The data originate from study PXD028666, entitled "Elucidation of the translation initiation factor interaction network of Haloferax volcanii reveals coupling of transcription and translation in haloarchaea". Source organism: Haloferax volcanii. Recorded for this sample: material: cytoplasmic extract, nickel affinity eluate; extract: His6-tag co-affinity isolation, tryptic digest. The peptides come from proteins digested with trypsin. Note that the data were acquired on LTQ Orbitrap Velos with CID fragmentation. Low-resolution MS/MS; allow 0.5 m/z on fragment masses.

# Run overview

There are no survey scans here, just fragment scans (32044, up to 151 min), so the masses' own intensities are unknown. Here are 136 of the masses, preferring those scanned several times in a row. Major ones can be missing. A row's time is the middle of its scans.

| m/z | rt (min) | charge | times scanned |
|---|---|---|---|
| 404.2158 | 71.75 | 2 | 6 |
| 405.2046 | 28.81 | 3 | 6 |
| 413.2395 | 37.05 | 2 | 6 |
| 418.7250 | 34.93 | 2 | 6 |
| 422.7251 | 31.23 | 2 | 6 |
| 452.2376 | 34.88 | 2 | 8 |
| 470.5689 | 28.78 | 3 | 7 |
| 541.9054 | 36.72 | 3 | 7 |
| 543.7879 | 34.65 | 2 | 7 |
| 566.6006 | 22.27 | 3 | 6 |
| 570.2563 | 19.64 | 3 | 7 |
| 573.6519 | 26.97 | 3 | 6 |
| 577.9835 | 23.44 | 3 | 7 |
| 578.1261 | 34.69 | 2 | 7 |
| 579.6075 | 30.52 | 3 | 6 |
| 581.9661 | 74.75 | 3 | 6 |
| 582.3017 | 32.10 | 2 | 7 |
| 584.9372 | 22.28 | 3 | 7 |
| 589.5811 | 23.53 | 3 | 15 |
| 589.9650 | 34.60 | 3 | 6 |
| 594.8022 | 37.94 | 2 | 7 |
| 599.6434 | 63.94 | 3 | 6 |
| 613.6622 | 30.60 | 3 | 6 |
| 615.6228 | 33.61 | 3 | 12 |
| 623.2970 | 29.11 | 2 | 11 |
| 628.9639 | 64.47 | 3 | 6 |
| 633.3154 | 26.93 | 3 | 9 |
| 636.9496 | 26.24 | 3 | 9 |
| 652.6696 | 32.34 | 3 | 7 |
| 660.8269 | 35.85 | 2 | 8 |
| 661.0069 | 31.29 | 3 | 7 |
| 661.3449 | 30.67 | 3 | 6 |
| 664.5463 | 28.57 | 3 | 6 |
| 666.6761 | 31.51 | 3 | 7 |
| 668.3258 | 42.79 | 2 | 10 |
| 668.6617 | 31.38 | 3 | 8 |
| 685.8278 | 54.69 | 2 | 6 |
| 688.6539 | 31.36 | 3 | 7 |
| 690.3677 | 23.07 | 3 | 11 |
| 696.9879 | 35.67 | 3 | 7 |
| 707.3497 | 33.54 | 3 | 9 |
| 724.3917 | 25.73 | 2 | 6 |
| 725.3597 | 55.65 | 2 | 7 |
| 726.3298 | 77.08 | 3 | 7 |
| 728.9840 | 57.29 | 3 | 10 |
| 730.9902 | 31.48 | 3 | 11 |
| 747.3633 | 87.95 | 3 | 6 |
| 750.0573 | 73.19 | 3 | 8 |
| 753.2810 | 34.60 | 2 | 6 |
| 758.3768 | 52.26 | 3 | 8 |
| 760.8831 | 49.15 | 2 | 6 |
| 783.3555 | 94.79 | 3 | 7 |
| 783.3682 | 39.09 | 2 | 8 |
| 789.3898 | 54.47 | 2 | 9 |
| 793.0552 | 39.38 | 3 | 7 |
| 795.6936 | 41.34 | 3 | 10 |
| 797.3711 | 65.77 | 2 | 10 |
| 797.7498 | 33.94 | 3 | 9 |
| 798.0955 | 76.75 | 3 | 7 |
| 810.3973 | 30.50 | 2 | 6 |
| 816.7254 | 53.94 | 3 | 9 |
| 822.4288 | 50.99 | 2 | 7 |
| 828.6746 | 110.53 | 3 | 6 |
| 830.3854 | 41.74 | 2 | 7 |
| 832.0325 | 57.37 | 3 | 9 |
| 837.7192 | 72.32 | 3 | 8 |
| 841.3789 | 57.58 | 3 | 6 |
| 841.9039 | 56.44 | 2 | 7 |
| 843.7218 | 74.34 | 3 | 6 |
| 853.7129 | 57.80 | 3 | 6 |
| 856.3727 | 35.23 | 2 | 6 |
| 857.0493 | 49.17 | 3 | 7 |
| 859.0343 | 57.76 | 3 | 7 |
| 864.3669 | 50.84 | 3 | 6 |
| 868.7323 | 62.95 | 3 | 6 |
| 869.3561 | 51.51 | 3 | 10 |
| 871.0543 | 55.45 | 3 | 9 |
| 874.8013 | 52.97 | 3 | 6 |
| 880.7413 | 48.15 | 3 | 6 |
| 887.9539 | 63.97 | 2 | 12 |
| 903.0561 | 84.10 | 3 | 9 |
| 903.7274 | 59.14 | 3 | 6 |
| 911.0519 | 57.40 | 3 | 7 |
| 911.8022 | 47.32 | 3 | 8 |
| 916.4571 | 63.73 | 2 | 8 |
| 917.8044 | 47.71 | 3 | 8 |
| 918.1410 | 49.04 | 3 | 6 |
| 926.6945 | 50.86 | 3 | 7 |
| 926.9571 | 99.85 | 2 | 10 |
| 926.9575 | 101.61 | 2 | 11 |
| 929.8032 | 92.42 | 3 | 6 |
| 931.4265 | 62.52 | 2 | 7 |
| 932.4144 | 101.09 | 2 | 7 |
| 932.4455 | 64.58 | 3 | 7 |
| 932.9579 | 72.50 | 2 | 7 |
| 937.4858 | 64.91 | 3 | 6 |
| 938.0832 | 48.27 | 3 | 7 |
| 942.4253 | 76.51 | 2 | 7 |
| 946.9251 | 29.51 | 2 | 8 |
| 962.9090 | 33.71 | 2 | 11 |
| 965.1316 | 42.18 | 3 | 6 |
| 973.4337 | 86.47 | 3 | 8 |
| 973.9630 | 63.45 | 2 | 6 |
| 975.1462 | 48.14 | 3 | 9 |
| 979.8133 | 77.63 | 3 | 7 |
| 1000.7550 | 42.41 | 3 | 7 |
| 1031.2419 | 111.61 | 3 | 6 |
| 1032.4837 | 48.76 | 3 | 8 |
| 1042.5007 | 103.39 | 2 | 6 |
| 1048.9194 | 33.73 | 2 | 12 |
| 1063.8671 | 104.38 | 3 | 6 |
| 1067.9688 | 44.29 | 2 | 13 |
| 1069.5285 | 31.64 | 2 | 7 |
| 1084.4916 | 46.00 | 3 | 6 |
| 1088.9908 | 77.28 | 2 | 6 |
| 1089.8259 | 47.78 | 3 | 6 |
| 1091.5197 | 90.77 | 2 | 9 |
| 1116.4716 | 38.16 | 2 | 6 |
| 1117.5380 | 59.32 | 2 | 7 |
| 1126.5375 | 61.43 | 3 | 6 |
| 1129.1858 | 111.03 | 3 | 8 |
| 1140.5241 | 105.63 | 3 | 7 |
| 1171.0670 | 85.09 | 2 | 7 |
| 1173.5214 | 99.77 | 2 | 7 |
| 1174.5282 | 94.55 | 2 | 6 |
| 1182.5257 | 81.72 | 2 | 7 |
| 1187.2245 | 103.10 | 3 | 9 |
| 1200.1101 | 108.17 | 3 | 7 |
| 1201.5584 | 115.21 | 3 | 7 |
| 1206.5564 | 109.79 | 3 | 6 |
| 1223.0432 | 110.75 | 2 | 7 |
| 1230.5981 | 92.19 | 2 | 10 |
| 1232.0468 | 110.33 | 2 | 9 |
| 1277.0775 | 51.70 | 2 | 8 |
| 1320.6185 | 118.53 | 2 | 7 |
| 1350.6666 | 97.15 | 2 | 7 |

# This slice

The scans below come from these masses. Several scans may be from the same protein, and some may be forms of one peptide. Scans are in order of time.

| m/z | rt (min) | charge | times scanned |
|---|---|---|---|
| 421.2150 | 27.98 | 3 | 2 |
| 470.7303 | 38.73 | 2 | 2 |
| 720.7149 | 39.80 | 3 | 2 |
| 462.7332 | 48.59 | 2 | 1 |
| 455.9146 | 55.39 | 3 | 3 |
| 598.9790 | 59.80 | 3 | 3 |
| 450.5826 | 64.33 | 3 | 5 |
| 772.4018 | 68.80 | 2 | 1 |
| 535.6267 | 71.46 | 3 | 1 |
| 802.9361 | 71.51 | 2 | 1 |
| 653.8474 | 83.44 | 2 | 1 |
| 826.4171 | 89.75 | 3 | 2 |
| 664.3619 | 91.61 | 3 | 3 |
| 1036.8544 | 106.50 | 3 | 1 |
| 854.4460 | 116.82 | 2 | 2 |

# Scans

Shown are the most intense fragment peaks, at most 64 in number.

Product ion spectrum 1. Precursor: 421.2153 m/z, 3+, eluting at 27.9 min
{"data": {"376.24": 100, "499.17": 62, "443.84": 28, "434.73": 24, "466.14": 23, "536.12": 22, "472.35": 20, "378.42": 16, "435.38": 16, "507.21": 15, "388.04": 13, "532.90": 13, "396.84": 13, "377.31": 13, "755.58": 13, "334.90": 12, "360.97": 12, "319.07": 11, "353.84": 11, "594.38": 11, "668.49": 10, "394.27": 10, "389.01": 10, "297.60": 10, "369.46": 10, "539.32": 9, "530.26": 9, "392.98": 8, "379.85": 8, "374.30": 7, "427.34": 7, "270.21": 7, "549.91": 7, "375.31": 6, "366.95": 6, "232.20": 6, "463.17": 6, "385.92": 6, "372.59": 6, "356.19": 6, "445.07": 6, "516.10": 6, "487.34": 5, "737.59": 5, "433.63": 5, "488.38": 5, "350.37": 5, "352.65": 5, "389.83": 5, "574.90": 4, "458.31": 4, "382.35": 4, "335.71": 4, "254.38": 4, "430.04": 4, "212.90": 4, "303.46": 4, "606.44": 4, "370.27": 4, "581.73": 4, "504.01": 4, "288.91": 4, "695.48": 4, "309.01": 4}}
Candidates:
1. LRTPAESMGSGR	0.99
Ions assigned: {"y4": 376.24, "b8(2+)": 443.84, "b9(2+)": 472.35, "b7(2+)": 378.42, "y5": 507.21, "y4 iso1": 377.31, "b7": 755.58, "b6(2+)": 334.90, "y3": 319.07, "y6": 594.38, "b6": 668.49, "y6(2+)": 297.60, "b7-18(2+)": 369.46, "b5": 539.32, "y2": 232.20, "y11(2+)": 574.90}

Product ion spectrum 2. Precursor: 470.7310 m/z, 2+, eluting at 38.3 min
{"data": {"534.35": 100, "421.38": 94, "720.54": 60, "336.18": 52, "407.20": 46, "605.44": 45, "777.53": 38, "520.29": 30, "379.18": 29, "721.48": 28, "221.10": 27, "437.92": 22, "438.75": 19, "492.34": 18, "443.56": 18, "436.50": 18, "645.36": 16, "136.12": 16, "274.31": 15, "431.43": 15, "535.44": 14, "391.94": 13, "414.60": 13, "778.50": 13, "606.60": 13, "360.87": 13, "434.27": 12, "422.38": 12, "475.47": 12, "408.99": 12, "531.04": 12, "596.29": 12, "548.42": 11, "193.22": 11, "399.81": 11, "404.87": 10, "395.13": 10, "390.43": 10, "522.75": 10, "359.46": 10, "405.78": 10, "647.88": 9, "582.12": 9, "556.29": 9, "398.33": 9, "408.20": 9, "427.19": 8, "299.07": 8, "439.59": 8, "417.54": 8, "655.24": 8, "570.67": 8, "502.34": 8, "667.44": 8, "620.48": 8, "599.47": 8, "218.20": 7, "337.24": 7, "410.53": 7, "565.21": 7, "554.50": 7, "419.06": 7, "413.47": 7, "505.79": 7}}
Candidates:
1. YGDAIM(+15.99)VR	0.99
Ions assigned: {"y4": 534.35, "y3": 421.38, "y6": 720.54, "b3": 336.18, "b4": 407.20, "y5": 605.44, "y7": 777.53, "b5": 520.29, "y6 iso1": 721.48, "b2": 221.10, "a5": 492.34, "y2": 274.31, "y4 iso1": 535.44, "y7 iso1": 778.50, "y5 iso1": 606.60, "y6(2+)": 360.87, "y3 iso1": 422.38, "a2": 193.22, "b4 iso1": 408.20, "b5-18": 502.34, "b6": 667.44}

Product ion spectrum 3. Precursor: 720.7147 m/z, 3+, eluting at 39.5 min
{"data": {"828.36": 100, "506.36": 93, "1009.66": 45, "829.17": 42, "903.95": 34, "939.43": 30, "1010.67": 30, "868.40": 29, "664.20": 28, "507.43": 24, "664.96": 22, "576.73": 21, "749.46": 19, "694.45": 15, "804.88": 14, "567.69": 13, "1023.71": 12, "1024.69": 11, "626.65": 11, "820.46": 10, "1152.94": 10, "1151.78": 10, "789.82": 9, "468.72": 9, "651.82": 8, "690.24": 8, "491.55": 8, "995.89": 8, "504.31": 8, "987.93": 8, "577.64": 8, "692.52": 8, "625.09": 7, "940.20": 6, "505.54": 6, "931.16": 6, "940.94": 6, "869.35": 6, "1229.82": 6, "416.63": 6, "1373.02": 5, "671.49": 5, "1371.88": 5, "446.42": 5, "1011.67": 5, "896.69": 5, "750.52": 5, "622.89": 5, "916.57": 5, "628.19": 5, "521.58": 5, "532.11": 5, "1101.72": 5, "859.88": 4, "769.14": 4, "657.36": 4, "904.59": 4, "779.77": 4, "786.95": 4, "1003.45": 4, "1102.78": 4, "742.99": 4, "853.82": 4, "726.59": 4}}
Candidates:
1. AVIAAQANRKQPYGADPYAR	0.99
Ions assigned: {"b16(2+)": 828.36, "y4": 506.36, "y9": 1009.66, "y16(2+)": 903.95, "y17(2+)": 939.43, "y9 iso1": 1010.67, "y18(3+)": 664.20, "y4 iso1": 507.43, "b11(2+)": 576.73, "y7": 749.46, "b11-18(2+)": 567.69, "b10": 1023.71, "y17(3+)": 626.65, "b11": 1151.78, "y6": 692.52, "y7 iso1": 750.52}

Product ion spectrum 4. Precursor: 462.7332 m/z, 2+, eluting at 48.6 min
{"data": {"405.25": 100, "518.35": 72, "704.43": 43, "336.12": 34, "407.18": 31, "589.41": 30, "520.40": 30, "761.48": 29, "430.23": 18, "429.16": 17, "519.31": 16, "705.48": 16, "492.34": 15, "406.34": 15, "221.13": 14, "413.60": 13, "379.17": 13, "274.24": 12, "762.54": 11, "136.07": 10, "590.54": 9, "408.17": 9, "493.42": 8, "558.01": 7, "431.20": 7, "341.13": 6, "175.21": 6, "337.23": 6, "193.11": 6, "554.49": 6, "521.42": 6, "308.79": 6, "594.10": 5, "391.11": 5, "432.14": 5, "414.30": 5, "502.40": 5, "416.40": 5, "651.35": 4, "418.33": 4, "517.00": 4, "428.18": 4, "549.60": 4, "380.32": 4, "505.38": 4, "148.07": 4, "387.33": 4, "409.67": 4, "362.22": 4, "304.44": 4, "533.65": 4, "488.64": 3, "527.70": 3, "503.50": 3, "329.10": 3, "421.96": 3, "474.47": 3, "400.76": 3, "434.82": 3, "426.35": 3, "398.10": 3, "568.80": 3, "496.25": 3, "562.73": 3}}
Against scan 2, this peptide measures about 16.00 Da lighter. Recurring here: scan 2's b2, b3, b4, b5 and y2. Shifted by that mass: scan 2's b6 to 651.35, y3 to 405.25, y4 to 518.35, y5 to 589.41, y6 to 704.43.
Candidates:
1. YGDAIMVR	0.99
Ions assigned: {"y3": 405.25, "y4": 518.35, "y6": 704.43, "b3": 336.12, "b4": 407.18, "y5": 589.41, "b5": 520.40, "y7": 761.48, "y4 iso1": 519.31, "y6 iso1": 705.48, "y3 iso1": 406.34, "b2": 221.13, "a4": 379.17, "y2": 274.24, "y7 iso1": 762.54, "y5 iso1": 590.54, "b4 iso1": 408.17, "y1": 175.21, "a2": 193.11, "b5 iso1": 521.42, "b6": 651.35, "y3-18": 387.33}

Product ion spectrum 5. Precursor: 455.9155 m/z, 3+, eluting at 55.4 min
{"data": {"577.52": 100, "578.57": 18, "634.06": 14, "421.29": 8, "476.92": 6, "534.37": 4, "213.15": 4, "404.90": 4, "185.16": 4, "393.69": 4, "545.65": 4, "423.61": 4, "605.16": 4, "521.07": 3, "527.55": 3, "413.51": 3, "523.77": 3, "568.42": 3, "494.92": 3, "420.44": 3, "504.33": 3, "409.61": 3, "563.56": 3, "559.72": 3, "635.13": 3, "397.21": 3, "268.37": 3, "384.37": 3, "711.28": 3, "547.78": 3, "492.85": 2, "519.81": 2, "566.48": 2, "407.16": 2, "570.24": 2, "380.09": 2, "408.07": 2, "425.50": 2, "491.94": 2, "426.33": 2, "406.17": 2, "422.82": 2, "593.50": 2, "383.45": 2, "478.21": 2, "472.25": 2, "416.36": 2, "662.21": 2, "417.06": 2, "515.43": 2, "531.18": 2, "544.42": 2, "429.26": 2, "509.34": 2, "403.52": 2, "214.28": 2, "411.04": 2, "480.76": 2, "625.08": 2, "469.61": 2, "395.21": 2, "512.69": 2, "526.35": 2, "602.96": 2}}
Candidates:
1. VLGRYGDAIM(+15.99)VR	0.99
Ions assigned: {"y10(2+)": 577.52, "y11(2+)": 634.06, "y3": 421.29, "y4": 534.37, "b2": 213.15, "a2": 185.16}

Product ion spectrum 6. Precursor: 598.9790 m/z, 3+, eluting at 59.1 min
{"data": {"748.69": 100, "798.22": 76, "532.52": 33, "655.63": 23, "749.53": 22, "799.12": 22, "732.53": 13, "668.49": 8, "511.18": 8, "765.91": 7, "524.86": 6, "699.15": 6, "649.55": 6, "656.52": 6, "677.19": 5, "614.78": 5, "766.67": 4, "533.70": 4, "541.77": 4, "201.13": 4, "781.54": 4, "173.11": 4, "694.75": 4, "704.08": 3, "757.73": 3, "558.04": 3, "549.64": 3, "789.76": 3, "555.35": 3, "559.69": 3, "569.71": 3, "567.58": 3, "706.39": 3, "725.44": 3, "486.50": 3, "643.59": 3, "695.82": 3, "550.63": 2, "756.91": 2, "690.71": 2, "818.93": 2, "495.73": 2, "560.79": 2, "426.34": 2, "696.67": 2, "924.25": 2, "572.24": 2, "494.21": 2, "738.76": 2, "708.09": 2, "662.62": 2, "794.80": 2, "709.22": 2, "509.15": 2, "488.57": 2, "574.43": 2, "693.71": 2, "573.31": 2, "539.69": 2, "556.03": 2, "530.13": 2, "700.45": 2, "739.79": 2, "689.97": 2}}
Candidates:
1. SLVWDQAENRLHAQK	0.90
Ions assigned: {"y12(2+)": 748.69, "y13(2+)": 798.22, "y13(3+)": 532.52, "y11(2+)": 655.63, "b2": 201.13, "a2": 173.11}

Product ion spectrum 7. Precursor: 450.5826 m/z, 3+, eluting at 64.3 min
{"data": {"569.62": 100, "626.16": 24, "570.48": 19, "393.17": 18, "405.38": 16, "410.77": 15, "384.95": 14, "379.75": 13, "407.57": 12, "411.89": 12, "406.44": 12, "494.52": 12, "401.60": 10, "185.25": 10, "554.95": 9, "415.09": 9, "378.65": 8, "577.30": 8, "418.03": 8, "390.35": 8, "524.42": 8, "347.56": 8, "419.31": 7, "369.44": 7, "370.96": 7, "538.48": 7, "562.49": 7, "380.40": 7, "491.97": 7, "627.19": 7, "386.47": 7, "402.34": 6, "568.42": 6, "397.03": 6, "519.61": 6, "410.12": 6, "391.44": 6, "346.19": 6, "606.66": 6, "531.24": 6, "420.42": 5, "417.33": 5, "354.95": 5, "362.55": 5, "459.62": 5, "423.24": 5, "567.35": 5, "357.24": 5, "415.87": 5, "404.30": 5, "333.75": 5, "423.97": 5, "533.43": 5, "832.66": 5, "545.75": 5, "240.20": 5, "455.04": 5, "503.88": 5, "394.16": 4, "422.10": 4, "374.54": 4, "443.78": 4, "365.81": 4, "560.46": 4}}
Relative to scan 5, the neutral mass is about 16.00 Da lighter. Shifted by that mass, divided by the ion's charge: scan 5's y3 to 405.38, y10(2+) to 569.62, y11(2+) to 626.16.
Candidates:
1. VLGRYGDAIMVR	0.90
Ions assigned: {"y10(2+)": 569.62, "y11(2+)": 626.16, "y3": 405.38, "a2": 185.25}

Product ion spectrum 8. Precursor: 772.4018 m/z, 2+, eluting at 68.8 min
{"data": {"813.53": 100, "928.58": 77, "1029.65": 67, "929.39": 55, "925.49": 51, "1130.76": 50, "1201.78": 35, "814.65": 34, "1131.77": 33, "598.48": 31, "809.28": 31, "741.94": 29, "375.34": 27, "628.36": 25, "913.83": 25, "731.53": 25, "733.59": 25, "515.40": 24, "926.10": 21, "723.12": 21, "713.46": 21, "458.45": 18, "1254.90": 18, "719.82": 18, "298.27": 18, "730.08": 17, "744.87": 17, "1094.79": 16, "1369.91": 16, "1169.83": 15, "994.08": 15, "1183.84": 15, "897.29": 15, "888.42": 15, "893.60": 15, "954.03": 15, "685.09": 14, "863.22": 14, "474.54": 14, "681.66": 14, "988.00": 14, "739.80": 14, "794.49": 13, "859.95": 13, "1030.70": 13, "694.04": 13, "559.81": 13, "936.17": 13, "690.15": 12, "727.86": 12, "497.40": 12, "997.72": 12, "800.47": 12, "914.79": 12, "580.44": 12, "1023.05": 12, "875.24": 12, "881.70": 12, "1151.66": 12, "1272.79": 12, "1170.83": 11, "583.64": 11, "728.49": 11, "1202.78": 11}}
Candidates:
1. SALAATTDPELVAER	0.99
Ions assigned: {"y7": 813.53, "y8": 928.58, "y9": 1029.65, "y8 iso1": 929.39, "y10": 1130.76, "y11": 1201.78, "y7 iso1": 814.65, "y10 iso1": 1131.77, "b7-18": 598.48, "y3": 375.34, "b8": 731.53, "b6": 515.40, "b8-18": 713.46, "b14": 1369.91, "b12": 1169.83, "y9 iso1": 1030.70, "b6-18": 497.40, "b12-18": 1151.66, "y12": 1272.79, "b12 iso1": 1170.83, "y11 iso1": 1202.78}

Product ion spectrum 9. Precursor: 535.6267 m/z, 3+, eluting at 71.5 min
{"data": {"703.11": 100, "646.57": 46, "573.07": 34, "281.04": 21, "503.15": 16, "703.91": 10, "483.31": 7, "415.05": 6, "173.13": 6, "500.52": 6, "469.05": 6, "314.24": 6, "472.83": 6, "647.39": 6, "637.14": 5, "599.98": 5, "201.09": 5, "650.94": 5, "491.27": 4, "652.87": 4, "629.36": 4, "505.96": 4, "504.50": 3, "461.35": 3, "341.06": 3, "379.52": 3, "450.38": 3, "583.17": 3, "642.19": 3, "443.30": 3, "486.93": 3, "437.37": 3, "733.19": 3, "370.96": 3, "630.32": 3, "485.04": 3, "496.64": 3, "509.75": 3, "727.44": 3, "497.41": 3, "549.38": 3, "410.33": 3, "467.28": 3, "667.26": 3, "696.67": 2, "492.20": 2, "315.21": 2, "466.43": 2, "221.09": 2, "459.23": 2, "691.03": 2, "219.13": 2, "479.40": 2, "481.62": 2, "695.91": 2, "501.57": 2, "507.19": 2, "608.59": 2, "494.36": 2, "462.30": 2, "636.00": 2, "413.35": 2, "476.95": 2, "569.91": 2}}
Candidates:
1. SILFVTADEPSKAAR	0.99
Ions assigned: {"y13(2+)": 703.11, "y12(2+)": 646.57, "y11(2+)": 573.07, "b5(2+)": 281.04, "b3": 314.24, "b2": 201.09, "y6": 629.36, "b4": 461.35}

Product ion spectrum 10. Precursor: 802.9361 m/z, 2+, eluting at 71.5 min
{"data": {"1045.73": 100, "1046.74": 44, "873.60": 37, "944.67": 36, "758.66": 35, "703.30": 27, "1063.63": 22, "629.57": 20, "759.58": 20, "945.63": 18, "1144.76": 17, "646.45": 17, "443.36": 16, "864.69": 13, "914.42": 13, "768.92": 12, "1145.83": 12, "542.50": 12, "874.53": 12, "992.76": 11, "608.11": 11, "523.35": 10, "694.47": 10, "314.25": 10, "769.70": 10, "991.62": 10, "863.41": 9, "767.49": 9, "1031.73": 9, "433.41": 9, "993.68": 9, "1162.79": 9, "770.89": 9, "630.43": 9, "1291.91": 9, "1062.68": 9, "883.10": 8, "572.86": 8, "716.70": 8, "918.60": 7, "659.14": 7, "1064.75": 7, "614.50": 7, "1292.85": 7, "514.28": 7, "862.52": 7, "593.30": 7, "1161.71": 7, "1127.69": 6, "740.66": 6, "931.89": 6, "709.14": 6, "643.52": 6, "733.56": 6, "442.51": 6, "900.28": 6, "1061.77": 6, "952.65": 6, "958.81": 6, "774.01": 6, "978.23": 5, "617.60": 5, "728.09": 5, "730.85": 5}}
The same neutral mass as scan 9, at another charge and at about the same time. Recurring here: scan 9's b3, y6, y12(2+) and y13(2+).
Candidates:
1. SILFVTADEPSKAAR	0.99
Ions assigned: {"y10": 1045.73, "y10 iso1": 1046.74, "y8": 873.60, "y9": 944.67, "y7": 758.66, "y13(2+)": 703.30, "y6": 629.57, "y7 iso1": 759.58, "y9 iso1": 945.63, "y11": 1144.76, "y12(2+)": 646.45, "b4-18": 443.36, "y11 iso1": 1145.83, "b5-18": 542.50, "y8 iso1": 874.53, "y10(2+)": 523.35, "b3": 314.25, "a4": 433.41, "y6 iso1": 630.43, "y12": 1291.91, "y12 iso1": 1292.85, "y11-17": 1127.69, "y7-18": 740.66, "b6-18": 643.52}

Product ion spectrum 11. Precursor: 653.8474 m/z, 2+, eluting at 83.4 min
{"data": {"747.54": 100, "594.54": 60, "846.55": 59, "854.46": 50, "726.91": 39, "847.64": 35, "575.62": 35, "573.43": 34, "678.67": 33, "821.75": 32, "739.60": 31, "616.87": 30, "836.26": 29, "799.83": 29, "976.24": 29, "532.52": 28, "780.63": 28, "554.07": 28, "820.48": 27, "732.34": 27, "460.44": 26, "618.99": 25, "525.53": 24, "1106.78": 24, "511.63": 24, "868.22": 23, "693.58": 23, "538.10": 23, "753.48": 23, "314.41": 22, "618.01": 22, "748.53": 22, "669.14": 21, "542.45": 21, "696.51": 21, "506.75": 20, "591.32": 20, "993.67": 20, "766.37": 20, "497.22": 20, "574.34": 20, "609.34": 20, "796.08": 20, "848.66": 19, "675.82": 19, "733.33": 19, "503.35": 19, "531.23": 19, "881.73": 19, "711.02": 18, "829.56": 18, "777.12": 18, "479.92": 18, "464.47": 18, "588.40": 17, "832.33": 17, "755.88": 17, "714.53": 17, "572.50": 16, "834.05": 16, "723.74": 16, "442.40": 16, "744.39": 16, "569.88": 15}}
Relative to scan 10, the neutral mass is about 298.18 Da lighter. Shared peaks include scan 10's b3. Moved by the same mass: scan 10's y7 to 460.44 (y4 here), y8 to 575.62 (y5 here), y10 to 747.54 (y7 here), y11 to 846.55 (y8 here), y12 to 993.67 (y9 here).
Candidates:
1. SILFVTADEPSK	0.99
Ions assigned: {"y7": 747.54, "y8": 846.55, "y5": 575.62, "a5": 532.52, "y10(2+)": 554.07, "y4": 460.44, "y10": 1106.78, "b3": 314.41, "y7 iso1": 748.53, "b5-18": 542.45, "y9": 993.67, "y8-17 or b8-18": 829.56, "b7-18": 714.53, "y4-18": 442.40}

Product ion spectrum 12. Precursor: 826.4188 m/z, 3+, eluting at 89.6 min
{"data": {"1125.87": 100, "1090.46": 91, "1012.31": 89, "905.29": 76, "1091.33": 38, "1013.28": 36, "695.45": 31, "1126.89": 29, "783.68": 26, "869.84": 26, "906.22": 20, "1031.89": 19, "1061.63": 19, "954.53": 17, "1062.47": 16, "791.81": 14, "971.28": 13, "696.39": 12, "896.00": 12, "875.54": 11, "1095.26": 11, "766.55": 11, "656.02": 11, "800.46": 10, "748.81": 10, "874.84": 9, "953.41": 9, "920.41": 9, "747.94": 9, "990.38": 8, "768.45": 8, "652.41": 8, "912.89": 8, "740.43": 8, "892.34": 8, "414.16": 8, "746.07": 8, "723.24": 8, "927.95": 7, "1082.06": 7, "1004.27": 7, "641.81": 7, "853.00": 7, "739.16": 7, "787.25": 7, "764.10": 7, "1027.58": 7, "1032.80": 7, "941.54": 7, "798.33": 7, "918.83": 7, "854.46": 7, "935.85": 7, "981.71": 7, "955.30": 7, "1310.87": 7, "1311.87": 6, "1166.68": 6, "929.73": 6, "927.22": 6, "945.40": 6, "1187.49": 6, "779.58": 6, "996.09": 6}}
Candidates:
1. NLAGVDVATAANVSAEDLAPGTHAGR	0.90
Ions assigned: {"y24(2+)": 1125.87, "y23(2+)": 1090.46, "y21(2+)": 1012.31, "y19(2+)": 905.29, "y7": 695.45, "y16(2+)": 783.68, "y18(2+)": 869.84, "y22(2+)": 1061.63, "y20(2+)": 954.53, "y7 iso1": 696.39, "y19-18(2+)": 896.00, "y8": 766.55, "y15(2+)": 747.94, "b7-17": 652.41, "b8": 740.43}

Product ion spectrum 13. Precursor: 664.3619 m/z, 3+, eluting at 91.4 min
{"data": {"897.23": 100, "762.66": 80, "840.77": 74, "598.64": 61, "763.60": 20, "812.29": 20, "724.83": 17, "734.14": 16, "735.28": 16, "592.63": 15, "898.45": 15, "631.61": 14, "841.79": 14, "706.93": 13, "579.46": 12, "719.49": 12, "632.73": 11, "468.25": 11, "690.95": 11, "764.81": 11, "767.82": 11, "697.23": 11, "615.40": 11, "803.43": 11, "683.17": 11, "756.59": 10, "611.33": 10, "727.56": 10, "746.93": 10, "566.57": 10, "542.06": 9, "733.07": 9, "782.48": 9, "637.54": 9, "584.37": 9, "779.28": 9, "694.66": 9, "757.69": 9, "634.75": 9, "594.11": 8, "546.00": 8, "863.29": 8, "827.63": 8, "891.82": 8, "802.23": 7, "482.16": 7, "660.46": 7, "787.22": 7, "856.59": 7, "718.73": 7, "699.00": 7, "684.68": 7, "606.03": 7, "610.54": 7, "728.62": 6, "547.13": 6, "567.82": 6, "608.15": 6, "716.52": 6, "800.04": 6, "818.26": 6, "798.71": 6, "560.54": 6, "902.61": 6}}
Candidates:
1. VVLGVGFNDERPEPPLPR	0.99
Ions assigned: {"y16(2+)": 897.23, "y13(2+)": 762.66, "y15(2+)": 840.77, "y16(3+)": 598.64, "y12(2+)": 734.14, "b13(2+)": 706.93, "y5": 579.46, "b5": 468.25, "b11(2+)": 594.11, "y9(2+)": 546.00, "y11(2+)": 660.46}

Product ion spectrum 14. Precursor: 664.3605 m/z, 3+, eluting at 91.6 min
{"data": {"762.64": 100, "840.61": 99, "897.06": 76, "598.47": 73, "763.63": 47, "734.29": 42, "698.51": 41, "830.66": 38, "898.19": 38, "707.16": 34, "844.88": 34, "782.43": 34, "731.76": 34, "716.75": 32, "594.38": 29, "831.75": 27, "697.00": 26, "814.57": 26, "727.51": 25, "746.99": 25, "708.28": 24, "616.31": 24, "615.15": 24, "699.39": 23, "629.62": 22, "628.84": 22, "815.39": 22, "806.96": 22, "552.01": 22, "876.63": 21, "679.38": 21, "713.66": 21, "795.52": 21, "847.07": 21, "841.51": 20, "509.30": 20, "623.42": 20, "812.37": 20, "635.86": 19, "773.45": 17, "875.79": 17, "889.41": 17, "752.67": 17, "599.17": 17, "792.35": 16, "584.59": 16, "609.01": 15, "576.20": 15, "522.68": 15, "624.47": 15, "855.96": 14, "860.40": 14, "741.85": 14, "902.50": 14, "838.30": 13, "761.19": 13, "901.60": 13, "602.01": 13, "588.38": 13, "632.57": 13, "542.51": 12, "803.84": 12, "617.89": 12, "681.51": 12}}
Same precursor as scan 13 and at about the same time. Recurring here: that scan's b13(2+), y12(2+), y13(2+), y15(2+), y16(2+) and y16(3+).
Candidates:
1. VVLGVGFNDERPEPPLPR	0.95
Ions assigned: {"y13(2+)": 762.64, "y15(2+)": 840.61, "y16(2+)": 897.06, "y16(3+)": 598.47, "y12(2+)": 734.29, "b13(2+)": 707.16, "b9": 901.60}

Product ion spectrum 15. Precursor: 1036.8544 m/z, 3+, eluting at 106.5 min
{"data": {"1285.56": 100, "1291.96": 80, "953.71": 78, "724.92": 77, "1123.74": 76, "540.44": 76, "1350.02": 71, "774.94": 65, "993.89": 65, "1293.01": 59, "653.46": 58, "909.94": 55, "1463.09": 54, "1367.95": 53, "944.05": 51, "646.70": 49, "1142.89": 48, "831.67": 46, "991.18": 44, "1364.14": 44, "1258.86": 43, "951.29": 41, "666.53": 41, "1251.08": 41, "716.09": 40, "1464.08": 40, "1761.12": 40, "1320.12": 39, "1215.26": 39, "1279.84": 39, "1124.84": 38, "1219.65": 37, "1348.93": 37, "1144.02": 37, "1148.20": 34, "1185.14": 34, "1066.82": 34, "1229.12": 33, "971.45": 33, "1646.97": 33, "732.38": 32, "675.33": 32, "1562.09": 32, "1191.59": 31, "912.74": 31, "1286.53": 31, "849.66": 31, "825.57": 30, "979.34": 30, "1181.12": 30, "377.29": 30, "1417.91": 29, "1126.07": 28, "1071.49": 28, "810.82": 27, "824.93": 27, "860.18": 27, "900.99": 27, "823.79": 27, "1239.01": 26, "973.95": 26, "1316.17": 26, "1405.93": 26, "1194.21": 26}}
Candidates:
1. TETDEPREYEVVVVGGGPAGLQTALYTTR	0.99
Ions assigned: {"b25(2+)": 1285.56, "y12": 1291.96, "y8": 953.71, "y10": 1123.74, "y4": 540.44, "b19(2+)": 993.89, "y12 iso1": 1293.01, "y5": 653.46, "y15": 1463.09, "y12(2+)": 646.70, "b22(2+)": 1142.89, "y15 iso1": 1464.08, "b16": 1761.12, "y10 iso1": 1124.84, "y13": 1348.93, "y9": 1066.82, "b14": 1646.97, "y15(2+)": 732.38, "y13(2+) or b11(2+)": 675.33, "y16": 1562.09, "y7": 825.57, "y3": 377.29, "b14(2+)": 823.79, "y14": 1405.93}

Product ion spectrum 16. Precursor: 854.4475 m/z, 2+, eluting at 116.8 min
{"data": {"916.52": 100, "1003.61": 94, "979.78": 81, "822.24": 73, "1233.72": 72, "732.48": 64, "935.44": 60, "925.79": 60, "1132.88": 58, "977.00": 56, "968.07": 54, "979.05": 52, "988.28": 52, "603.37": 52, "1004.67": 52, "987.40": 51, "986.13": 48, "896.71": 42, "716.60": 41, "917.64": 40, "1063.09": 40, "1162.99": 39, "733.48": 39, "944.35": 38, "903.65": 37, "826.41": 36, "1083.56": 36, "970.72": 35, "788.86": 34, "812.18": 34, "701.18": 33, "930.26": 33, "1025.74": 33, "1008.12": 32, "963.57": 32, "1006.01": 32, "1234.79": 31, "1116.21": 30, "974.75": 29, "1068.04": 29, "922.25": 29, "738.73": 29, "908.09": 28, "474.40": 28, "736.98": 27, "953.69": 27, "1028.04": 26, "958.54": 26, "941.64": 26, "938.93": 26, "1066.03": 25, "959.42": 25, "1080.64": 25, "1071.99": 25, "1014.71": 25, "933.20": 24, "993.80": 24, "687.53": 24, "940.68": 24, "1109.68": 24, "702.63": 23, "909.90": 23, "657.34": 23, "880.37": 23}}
Candidates:
1. LTLFTESALEEVAER	0.99
Ions assigned: {"y8": 916.52, "y9": 1003.61, "y11": 1233.72, "y6": 732.48, "y5": 603.37, "y9 iso1": 1004.67, "y8 iso1": 917.64, "y6 iso1": 733.48, "y4": 474.40, "b9-18": 958.54, "b6-18": 687.53}

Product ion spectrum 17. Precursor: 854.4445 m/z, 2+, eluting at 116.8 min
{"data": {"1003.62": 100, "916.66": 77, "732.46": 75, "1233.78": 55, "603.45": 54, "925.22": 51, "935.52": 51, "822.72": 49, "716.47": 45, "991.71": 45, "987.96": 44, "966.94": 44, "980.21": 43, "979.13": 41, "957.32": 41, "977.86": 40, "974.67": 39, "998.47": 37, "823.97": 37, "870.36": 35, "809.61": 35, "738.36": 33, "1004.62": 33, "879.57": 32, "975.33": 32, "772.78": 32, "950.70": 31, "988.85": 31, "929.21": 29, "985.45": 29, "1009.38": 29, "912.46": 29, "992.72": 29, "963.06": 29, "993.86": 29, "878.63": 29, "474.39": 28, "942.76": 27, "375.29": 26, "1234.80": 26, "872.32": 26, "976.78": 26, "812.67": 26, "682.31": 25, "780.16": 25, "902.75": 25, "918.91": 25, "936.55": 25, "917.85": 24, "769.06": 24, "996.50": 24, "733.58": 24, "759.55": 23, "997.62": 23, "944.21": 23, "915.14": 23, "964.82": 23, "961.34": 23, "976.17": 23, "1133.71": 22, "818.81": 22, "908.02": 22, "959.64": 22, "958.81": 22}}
Same precursor as scan 16 and at about the same time. The peaks in common include scan 16's y4, y5, y6, y8, y9 and y11.
Candidates:
1. LTLFTESALEEVAER	0.99
Ions assigned: {"y9": 1003.62, "y8": 916.66, "y6": 732.46, "y11": 1233.78, "y5": 603.45, "y9 iso1": 1004.62, "y4": 474.39, "y3": 375.29, "b9": 976.78, "y8 iso1": 917.85, "y6 iso1": 733.58}

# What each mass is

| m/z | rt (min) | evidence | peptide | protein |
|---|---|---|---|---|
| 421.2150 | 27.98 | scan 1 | LRTPAESMGSGR | rpl4 |
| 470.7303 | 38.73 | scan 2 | YGDAIM(+15.99)VR | argF |
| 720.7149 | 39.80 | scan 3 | AVIAAQANRKQPYGADPYAR | rpl4 |
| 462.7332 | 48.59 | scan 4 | YGDAIMVR | argF |
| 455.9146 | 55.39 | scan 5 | VLGRYGDAIM(+15.99)VR | argF |
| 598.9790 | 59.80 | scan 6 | SLVWDQAENRLHAQK | argF |
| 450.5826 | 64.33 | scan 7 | VLGRYGDAIMVR | argF |
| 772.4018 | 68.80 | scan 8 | SALAATTDPELVAER | rpl4 |
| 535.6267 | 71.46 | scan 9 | SILFVTADEPSKAAR | rpl4 |
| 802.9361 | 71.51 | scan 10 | SILFVTADEPSKAAR | rpl4 |
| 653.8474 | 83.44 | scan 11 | SILFVTADEPSK | rpl4 |
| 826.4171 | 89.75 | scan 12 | NLAGVDVATAANVSAEDLAPGTHAGR | rpl4 |
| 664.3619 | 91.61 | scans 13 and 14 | VVLGVGFNDERPEPPLPR | NAD(P)/FAD-dependent oxidoreductase (A0A8T5CCG4) |
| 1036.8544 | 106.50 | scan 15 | TETDEPREYEVVVVGGGPAGLQTALYTTR | NAD(P)/FAD-dependent oxidoreductase (A0A8T5CCG4) |
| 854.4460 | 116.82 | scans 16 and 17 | LTLFTESALEEVAER | rpl4 |

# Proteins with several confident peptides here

- Scans 1, 3, 8, 9, 10, 11, 12, 16 and 17: 7 peptides of Large ribosomal subunit protein uL4 (rpl4, A0A8T5C0P7). These scans cover residues 34-65, 113-127 and 193-248 of its 248 residues.
- Scans 2, 4, 5, 6 and 7: 3 peptides of Ornithine carbamoyltransferase (argF, A0A8T5C211). These scans cover residues 90-101 and 276-290 of its 299 residues.
- Scans 13, 14 and 15: 2 peptides of NAD(P)/FAD-dependent oxidoreductase (G3A49_08390, A0A8T5CCG4). These scans cover residues 2-30 and 111-128 of its 342 residues.